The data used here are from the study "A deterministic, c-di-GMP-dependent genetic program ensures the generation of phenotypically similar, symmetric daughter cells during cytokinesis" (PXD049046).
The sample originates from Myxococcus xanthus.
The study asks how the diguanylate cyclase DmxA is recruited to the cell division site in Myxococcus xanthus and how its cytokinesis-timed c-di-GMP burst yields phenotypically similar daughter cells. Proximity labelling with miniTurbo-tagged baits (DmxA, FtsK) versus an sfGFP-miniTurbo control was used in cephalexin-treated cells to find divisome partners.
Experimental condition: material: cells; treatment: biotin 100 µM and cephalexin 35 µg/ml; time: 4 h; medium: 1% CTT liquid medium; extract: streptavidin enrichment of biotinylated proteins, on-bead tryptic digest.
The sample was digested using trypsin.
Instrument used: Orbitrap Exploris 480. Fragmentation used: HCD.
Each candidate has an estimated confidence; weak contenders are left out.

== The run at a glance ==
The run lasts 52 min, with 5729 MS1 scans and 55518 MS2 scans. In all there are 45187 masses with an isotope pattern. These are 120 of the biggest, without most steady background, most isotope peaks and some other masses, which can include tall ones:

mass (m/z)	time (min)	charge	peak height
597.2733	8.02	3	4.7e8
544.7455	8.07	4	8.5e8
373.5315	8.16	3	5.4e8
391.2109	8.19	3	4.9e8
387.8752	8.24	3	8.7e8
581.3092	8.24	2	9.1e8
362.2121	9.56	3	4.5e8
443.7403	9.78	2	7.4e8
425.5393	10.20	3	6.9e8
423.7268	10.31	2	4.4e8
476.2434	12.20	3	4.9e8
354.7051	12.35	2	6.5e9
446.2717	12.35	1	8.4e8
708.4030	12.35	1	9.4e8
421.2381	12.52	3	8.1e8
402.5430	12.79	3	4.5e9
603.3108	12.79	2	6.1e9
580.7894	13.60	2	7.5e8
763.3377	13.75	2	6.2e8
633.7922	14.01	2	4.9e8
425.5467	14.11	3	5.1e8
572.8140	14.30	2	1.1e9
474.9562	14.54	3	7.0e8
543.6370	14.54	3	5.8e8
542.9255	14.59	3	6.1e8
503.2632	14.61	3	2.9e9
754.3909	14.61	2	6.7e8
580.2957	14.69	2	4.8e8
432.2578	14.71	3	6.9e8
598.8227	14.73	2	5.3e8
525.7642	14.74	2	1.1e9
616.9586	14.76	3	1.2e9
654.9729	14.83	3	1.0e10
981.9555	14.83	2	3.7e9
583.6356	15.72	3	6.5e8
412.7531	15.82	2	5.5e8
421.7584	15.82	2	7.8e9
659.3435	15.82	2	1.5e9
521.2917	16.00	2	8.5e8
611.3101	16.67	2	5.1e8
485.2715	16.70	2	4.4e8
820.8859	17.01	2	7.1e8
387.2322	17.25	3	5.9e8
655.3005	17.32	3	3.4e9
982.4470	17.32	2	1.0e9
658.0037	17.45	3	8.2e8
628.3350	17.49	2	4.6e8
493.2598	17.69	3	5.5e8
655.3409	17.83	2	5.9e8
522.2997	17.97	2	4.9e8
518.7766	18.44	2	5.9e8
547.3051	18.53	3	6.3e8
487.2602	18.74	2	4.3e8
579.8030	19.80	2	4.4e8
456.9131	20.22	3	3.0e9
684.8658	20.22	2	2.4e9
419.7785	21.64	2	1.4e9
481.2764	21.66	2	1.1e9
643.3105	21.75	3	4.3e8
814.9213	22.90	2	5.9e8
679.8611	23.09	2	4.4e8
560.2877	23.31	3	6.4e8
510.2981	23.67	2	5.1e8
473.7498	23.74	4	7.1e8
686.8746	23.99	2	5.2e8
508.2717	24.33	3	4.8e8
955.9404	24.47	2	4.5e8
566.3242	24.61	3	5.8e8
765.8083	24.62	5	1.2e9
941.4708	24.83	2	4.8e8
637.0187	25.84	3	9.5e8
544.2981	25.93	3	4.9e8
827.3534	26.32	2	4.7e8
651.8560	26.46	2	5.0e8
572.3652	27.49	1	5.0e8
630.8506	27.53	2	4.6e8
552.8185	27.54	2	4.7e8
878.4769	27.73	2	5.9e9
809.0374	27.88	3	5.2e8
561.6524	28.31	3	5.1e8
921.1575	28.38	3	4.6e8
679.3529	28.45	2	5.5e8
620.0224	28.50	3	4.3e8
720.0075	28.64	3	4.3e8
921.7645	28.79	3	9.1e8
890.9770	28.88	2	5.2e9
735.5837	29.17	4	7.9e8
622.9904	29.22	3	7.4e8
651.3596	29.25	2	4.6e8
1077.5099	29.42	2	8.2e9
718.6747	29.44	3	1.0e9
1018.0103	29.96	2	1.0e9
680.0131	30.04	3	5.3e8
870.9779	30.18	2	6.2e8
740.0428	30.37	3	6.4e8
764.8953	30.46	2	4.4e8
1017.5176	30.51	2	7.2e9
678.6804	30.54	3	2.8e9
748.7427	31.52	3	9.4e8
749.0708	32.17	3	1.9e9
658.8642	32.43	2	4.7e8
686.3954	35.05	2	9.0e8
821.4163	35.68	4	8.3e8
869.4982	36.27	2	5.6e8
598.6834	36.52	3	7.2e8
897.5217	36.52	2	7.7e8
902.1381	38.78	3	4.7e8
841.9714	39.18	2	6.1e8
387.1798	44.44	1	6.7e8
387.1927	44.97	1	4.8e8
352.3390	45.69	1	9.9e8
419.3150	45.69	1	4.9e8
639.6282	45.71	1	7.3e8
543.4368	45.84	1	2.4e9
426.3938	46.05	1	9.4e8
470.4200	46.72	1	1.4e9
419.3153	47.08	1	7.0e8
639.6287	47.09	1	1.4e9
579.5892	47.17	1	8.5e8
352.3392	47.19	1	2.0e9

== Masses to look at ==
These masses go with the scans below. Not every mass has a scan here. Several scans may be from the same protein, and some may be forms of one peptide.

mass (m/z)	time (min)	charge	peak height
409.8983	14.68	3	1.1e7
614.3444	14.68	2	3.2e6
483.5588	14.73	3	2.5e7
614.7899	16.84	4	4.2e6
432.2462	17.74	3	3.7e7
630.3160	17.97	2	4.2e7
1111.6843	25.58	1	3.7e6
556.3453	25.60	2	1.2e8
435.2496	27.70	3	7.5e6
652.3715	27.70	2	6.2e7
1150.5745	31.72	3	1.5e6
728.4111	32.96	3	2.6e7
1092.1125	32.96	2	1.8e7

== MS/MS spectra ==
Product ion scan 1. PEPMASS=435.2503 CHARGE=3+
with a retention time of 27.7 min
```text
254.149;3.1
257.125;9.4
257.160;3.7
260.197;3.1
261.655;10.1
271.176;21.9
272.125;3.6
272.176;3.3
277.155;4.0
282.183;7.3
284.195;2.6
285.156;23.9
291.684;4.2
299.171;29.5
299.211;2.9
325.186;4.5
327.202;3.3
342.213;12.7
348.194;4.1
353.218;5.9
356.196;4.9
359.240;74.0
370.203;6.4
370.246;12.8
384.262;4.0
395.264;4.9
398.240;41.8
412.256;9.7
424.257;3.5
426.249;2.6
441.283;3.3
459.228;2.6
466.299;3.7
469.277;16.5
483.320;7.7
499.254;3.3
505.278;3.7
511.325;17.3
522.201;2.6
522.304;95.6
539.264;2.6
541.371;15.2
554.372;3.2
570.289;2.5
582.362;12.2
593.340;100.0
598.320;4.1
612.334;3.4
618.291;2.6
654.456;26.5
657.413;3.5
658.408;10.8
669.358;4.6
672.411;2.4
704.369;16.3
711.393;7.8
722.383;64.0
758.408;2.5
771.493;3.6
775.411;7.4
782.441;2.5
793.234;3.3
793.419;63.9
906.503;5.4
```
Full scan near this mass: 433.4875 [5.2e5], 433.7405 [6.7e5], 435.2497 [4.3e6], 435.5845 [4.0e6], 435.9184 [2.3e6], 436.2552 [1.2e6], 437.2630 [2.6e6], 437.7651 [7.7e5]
Assigned peaks: 359.240 y3 +LAR; 522.304 y4 +Y; 261.655 y4++; 593.340 y5 +A; 722.383 y6 +E; 793.419 y7 +A; 906.503 y8 +I; 327.202 b4; 398.240 b5 +A; 511.325 b6 +I; 582.362 b7 +A; 782.441 b9 +EA; 342.213 y3-NH3; 505.278 y4-NH3; 704.369 y6-H2O; 775.411 y7-H2O; 370.246 a5; 272.125 int. AEA; 277.155 int. YL; 299.171 int. IGGA; 348.194 int. AYL
Candidates:
- VIGGAIAEAYLAR	99%

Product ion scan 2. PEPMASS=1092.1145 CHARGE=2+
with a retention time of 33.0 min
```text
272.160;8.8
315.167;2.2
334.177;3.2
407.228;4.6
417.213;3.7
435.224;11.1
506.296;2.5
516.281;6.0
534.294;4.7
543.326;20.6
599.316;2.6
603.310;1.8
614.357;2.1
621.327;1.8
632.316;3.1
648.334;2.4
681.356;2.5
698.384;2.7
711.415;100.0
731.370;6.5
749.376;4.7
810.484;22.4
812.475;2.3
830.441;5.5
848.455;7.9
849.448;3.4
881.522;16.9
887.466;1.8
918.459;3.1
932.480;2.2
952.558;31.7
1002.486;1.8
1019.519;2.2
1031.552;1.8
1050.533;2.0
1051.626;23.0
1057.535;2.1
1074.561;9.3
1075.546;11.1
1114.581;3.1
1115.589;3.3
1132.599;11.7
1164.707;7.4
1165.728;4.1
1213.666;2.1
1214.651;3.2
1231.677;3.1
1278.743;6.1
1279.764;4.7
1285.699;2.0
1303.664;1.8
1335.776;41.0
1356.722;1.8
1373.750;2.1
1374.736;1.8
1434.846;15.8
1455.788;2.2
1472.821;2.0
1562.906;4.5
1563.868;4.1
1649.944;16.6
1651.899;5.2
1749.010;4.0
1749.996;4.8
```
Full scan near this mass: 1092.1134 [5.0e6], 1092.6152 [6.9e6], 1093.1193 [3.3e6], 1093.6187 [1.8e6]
Assigned peaks: 543.326 y5; 614.357 y6 +A; 711.415 y7 +P; 810.484 y8 +V; 881.522 y9 +A; 952.558 y10 +A; 1051.626 y11 +V; 1164.707 y12 +L; 1278.743 y13 +N; 1335.776 y14 +G; 1434.846 y15 +V; 1562.906 y16 +Q; 1649.944 y17 +S; 1749.010 y18 +V; 272.160 b3 +TVA; 435.224 b4 +Y; 534.294 b5 +V; 621.327 b6 +S; 749.376 b7 +Q; 848.455 b8 +V; 1019.519 b10 +GN; 1132.599 b11 +L; 1231.677 b12 +V; 1373.750 b14 +AA; 1472.821 b15 +V; 417.213 b4-H2O; 516.281 b5-H2O; 603.310 b6-H2O; 731.370 b7-H2O; 830.441 b8-H2O; 887.466 b9-H2O; 1002.486 b10-NH3; 1114.581 b11-H2O; 1115.589 b11-NH3; 1213.666 b12-H2O; 1214.651 b12-NH3; 1285.699 b13-NH3; 1356.722 b14-NH3; 1455.788 b15-NH3; 407.228 a4; 506.296 a5; 315.167 int. VSQ; 334.177 int. VAY
Candidates:
- TVAYVSQVGNLVAAVPAPGLTR	99%

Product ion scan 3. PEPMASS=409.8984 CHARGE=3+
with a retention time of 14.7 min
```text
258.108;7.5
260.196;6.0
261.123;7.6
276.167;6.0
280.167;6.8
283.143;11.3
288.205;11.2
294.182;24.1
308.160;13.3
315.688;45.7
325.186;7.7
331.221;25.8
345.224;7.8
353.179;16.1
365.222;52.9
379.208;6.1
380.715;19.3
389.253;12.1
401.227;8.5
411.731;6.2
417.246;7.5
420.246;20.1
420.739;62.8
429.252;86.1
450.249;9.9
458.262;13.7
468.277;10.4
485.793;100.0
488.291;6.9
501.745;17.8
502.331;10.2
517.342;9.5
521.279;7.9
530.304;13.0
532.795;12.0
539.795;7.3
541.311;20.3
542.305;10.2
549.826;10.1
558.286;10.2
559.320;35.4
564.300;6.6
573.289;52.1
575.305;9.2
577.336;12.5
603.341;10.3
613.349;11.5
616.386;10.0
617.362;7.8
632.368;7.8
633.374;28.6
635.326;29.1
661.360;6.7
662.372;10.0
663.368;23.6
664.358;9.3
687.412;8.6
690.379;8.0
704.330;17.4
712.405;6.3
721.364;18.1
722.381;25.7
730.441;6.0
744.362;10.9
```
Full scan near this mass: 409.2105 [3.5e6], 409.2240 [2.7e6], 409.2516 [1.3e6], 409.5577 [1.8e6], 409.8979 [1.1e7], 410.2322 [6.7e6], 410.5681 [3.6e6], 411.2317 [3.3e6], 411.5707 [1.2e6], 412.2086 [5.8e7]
Assigned peaks: 331.221 y2 +RR; 280.167 y4++ +LD; 315.688 y5++ +A; 365.222 y6++ +V; 429.252 y7++ +Q; 485.793 y8++ +I; 549.826 y9++ +Q; 258.108 b2 +EQ; 542.305 y4-NH3; 613.349 y5-NH3; 712.405 y6-NH3; 420.246 y7-H2O++; 420.739 y7-NH3++; 353.179 b3-H2O
Candidates:
- EQIQVALDRR	99%

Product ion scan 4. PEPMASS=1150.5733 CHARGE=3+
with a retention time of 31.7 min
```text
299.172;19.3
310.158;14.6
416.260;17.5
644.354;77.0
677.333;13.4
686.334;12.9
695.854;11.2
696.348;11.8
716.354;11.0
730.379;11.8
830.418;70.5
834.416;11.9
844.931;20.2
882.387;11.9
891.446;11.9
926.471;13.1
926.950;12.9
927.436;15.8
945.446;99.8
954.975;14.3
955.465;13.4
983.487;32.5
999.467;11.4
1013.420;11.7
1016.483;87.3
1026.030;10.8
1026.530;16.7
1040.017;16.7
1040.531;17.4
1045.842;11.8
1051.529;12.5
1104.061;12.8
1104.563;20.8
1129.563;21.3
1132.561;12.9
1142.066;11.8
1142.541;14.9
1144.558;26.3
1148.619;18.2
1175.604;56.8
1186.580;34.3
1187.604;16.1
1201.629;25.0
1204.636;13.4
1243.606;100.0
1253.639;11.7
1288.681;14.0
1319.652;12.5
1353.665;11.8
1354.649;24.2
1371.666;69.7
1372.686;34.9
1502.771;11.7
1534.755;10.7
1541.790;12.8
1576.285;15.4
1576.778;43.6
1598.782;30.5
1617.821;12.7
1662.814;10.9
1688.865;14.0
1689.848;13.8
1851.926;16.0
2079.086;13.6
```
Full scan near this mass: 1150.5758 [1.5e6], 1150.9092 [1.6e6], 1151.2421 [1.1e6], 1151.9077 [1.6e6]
Assigned peaks: 416.260 y3 +QIR; 644.354 y5 +PM; 830.418 y7 +GE; 945.446 y8 +N[Deamidated]; 1016.483 y9 +A; 1129.563 y10 +L; 1186.580 y11 +G; 1243.606 y12 +G; 1371.666 y13 +Q; 686.334 y13++; 1541.790 y15 +GI; 1598.782 y16 +G; 1576.285 y28++; 299.172 b3 +IGQ; 1148.619 b11; 1502.771 b12 +K[Biotin]; 1617.821 b13 +D; 1688.865 b14 +A; 844.931 b14++; 1851.926 b15 +Y; 926.471 b15++; 954.975 b16++ +G; 983.487 b17++ +G; 1040.017 b18++ +I; 1104.061 b19++ +Q; 1132.561 b20++ +G; 927.436 y8-H2O; 999.467 y9-NH3; 1353.665 y13-H2O; 1354.649 y13-NH3; 677.333 y13-H2O++; 1142.541 y20-H2O++; 1144.558 parent-H2O+++; 1104.563 b19++ isotope; 1576.778 y28++ isotope
Candidates:
- IGQPGIQFHAVK[Biotin]DAYGGIQGGLAN[Deamidated]GEPMQIR	40%
- other	60%

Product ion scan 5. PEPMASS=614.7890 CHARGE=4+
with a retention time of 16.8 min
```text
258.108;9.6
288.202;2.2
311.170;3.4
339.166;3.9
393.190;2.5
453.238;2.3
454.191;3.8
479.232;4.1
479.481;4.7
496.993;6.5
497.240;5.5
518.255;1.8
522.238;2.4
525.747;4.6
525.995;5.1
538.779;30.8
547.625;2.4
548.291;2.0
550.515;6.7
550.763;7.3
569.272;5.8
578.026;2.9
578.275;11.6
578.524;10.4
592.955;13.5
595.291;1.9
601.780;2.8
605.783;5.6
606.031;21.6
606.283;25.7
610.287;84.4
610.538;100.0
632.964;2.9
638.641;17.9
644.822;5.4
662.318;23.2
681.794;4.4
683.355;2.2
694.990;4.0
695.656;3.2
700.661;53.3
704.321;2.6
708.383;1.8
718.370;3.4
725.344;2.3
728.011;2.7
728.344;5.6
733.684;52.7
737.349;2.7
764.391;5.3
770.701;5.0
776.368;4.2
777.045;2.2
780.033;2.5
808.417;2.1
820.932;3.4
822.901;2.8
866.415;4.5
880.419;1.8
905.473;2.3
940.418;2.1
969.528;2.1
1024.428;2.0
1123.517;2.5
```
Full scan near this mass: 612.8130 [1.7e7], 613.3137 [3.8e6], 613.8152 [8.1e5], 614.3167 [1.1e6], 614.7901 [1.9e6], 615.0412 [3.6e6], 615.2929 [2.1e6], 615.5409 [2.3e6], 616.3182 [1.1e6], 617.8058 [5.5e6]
Assigned peaks: 393.190 y3 +MSR; 522.238 y4 +E; 538.779 y9++; 644.822 y11++ +PD; 569.272 y14+++ +TRC[Carbamidomethyl]; 592.955 y15+++ +A; 638.641 y16+++ +H; 662.318 y17+++ +A; 700.661 y18+++ +D; 525.747 y18++++; 733.684 y19+++ +V; 550.515 y19++++; 776.368 y20+++ +Q; 258.108 b2 +EQ; 880.419 y15-NH3++; 339.166 b3-H2O; 454.191 b4-H2O; 681.794 b12-H2O++; 610.287 parent-H2O++++; 610.538 parent-NH3++++; 525.995 y18++++ isotope; 550.763 y19++++ isotope
Candidates:
- EQVDAHATRC[Carbamidomethyl]PDVAIRDEMSR	99%

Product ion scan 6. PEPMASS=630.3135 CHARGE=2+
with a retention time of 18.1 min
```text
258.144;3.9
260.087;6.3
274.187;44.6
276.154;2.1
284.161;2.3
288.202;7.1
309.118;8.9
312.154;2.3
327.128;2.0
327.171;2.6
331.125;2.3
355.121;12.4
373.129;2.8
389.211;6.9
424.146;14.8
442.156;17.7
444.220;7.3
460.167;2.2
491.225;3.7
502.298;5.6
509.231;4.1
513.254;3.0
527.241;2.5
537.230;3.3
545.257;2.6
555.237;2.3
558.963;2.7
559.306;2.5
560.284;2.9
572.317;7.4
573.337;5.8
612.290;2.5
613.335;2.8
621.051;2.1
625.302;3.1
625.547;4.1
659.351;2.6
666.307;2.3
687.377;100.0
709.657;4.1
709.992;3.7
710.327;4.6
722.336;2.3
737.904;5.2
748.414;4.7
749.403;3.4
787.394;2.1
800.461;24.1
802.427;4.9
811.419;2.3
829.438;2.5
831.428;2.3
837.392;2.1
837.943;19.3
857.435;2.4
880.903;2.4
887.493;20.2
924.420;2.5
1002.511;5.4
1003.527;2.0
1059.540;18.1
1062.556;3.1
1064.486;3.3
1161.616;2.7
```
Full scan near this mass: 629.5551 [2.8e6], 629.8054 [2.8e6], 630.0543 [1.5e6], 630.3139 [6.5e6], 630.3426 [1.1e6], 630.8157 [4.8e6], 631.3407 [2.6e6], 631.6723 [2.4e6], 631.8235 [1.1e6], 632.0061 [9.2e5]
Assigned peaks: 274.187 y2 +VR; 389.211 y3 +D; 502.298 y4 +I; 573.337 y5 +A; 687.377 y7 +GG; 800.461 y8 +L; 887.493 y9 +S; 1002.511 y10 +D; 1059.540 y11 +G; 460.167 b5; 613.335 y6-NH3; 355.121 b4-H2O; 442.156 b5-H2O; 555.237 b6-H2O; 258.144 int. SLG; 260.087 int. GDS; 331.125 int. AGDS
Candidates:
- EAGDSLGGAIDVR	99%

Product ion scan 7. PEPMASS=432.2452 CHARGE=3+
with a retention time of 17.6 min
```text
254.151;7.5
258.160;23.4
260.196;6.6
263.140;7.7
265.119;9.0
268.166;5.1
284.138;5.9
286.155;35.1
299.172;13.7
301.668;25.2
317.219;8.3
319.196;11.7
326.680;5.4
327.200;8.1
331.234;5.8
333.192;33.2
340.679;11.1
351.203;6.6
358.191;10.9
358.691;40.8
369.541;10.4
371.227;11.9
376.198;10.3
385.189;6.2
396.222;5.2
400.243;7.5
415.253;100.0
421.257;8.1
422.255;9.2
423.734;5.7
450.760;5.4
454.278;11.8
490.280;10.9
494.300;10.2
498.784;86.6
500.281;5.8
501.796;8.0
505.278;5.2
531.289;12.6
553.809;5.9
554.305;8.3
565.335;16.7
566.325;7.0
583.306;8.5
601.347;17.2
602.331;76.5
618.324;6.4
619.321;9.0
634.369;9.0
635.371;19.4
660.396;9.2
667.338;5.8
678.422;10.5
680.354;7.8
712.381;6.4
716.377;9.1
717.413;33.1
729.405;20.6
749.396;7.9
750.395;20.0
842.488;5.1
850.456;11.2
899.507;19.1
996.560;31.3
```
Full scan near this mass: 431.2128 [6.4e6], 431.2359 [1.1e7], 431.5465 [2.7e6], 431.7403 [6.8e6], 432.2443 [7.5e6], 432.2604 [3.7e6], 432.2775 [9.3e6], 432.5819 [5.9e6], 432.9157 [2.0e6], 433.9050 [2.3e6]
Assigned peaks: 317.219 y3 +AVK; 454.278 y4 +H; 601.347 y5 +F; 729.405 y6 +Q; 842.488 y7 +I; 899.507 y8 +G; 996.560 y9 +P; 498.784 y9++; 299.172 b3 +IGQ; 396.222 b4 +P; 566.325 b6 +GI; 712.381 y6-NH3; 554.305 y10-NH3++; 268.166 int. PGI; 680.354 int. PGIQFH
Candidates:
- IGQPGIQFHAVK	99%
Apparently also in the isolation window: ANIAYALK [z=2] - 260.196 y2; 331.234 y3; 494.300 y4; 565.335 y5; 678.422 y6

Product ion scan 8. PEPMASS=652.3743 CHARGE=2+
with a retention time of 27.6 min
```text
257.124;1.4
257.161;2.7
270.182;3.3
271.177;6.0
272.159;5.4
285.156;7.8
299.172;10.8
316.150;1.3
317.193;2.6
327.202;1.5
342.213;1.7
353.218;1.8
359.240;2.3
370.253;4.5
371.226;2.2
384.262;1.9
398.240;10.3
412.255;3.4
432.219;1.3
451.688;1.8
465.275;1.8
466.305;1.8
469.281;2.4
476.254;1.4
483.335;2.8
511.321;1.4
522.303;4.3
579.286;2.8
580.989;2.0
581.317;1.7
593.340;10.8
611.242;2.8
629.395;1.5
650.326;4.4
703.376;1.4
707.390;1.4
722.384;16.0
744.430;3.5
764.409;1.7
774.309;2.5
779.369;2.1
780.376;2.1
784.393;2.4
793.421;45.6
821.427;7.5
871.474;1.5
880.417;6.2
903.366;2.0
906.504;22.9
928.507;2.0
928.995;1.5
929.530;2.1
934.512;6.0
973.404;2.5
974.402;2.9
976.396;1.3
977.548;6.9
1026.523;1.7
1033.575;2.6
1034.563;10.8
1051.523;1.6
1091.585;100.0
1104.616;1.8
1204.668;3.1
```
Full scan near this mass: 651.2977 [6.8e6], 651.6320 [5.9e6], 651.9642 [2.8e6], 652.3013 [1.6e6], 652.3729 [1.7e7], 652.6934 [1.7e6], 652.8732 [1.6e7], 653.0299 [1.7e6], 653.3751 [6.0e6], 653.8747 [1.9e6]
Same neutral mass as scan 1, at another charge and at about the same time. Recurring here: that scan's b5, b6, y3, y4, y5, y6, y7 and y8.
Assigned peaks: 359.240 y3 +LAR; 522.303 y4 +Y; 593.340 y5 +A; 722.384 y6 +E; 793.421 y7 +A; 906.504 y8 +I; 977.548 y9 +A; 1034.563 y10 +G; 1091.585 y11 +G; 1204.668 y12 +I; 270.182 b3 +VIG; 327.202 b4 +G; 398.240 b5 +A; 511.321 b6 +I; 342.213 y3-NH3; 299.172 int. IGGA
Candidates:
- VIGGAIAEAYLAR	99%
Apparently also in the isolation window: TGHEDAYQAVTEAFDAAR [z=3] - 317.193 y3; 432.219 y4; 579.286 y5; 611.242 b6; 650.326 y6; 774.309 b7; 779.369 y7; 880.417 y8; 973.404 b9

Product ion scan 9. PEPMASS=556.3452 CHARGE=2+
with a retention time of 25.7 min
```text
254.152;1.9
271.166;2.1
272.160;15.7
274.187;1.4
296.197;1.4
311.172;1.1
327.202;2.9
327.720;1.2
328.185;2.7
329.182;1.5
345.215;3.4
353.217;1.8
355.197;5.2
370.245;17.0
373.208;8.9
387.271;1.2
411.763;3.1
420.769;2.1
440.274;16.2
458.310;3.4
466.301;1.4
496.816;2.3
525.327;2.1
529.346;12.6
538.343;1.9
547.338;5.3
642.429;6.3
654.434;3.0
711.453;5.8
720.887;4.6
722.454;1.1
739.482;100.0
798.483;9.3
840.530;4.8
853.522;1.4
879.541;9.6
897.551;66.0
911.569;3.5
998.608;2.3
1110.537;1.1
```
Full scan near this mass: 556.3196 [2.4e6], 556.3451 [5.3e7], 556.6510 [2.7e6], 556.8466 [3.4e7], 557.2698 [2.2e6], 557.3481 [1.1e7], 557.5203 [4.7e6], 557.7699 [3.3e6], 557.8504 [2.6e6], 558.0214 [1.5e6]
Assigned peaks: 274.187 y2 +VR; 387.271 y3 +I; 458.310 y4 +A; 529.346 y5 +A; 642.429 y6 +I; 739.482 y7 +P; 370.245 y7++; 840.530 y8 +T; 420.769 y8++; 897.551 y9 +G; 272.160 b3 +TLG; 373.208 b4 +T; 722.454 y7-NH3; 411.763 y8-H2O++; 879.541 y9-H2O; 440.274 y9-H2O++; 496.816 y10-H2O++; 254.152 b3-H2O; 355.197 b4-H2O; 345.215 a4; 547.338 parent-H2O++; 353.217 int. PIAA; 466.301 int. PIAAI
Candidates:
- TLGTPIAAIVR	99%
Apparently also in the isolation window: LSLSGPLVVAR [z=2] - 654.434 y6; 711.453 y7; 798.483 y8; 911.569 y9

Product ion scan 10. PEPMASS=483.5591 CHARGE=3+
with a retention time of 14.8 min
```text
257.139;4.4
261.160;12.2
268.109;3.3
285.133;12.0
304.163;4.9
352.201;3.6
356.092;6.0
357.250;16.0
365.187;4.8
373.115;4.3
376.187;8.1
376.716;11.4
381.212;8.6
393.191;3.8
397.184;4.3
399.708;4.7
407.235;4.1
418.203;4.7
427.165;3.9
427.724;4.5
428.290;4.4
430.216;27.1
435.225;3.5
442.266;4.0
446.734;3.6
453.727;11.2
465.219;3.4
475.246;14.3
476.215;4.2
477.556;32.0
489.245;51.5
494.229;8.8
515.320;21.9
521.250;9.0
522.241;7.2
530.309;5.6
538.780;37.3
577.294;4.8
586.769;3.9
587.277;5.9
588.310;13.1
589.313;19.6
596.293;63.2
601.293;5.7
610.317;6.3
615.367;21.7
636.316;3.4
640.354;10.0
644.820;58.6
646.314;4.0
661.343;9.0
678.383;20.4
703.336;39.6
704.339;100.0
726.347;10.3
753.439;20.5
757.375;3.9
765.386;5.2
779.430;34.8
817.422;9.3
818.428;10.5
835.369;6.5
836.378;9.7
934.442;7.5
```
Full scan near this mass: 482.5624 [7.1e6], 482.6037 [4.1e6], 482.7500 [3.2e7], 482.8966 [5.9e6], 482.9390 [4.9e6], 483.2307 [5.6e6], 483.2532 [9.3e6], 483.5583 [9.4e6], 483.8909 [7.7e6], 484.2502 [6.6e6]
Against scan 5, the neutral mass is about 1007.47 Da lighter. Recurring here: that scan's y3, y9++ and y11++.
Assigned peaks: 393.191 y3 +MSR; 397.184 y6++ +RDE; 453.727 y7++ +I; 489.245 y8++ +A; 538.780 y9++ +V; 596.293 y10++ +D; 644.820 y11++ +P; 430.216 y11+++; 373.115 b3 +C[Carbamidomethyl]PD; 477.556 parent-H2O+++
Candidates:
- C[Carbamidomethyl]PDVAIRDEMSR	99%
Apparently also in the isolation window: FIDVANER [z=2] - 261.160 b2; 304.163 y2; 376.187 b3; 418.203 y3; 588.310 y5; 703.336 y6

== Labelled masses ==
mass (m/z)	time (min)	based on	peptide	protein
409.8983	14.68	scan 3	EQIQVALDRR	aroC
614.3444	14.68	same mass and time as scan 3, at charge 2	EQIQVALDRR	aroC
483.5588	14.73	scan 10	C[Carbamidomethyl]PDVAIRDEMSR	aroC
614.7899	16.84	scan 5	EQVDAHATRC[Carbamidomethyl]PDVAIRDEMSR	aroC
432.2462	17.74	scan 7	IGQPGIQFHAVK	aroC
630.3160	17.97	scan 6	EAGDSLGGAIDVR	aroC
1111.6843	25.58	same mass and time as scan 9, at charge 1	TLGTPIAAIVR	aroC
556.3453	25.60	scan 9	TLGTPIAAIVR	aroC
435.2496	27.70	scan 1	VIGGAIAEAYLAR	aroC
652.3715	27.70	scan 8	VIGGAIAEAYLAR	aroC
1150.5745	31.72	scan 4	IGQPGIQFHAVK[Biotin]DAYGGIQGGLAN[Deamidated]GEPMQIR (only a guess)	aroC, if the peptide is right
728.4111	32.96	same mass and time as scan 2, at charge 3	TVAYVSQVGNLVAAVPAPGLTR	aroC
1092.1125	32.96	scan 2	TVAYVSQVGNLVAAVPAPGLTR	aroC

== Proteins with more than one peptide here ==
- Scans 1, 2, 3, 5, 6, 7, 8, 9 and 10: 8 peptides of Chorismate synthase (aroC, Q1D6K7). These scans cover residues 37-46, 74-84, 133-145, 152-194, 201-213 and 257-268 of its 339 residues. Scan 4 may belong here too.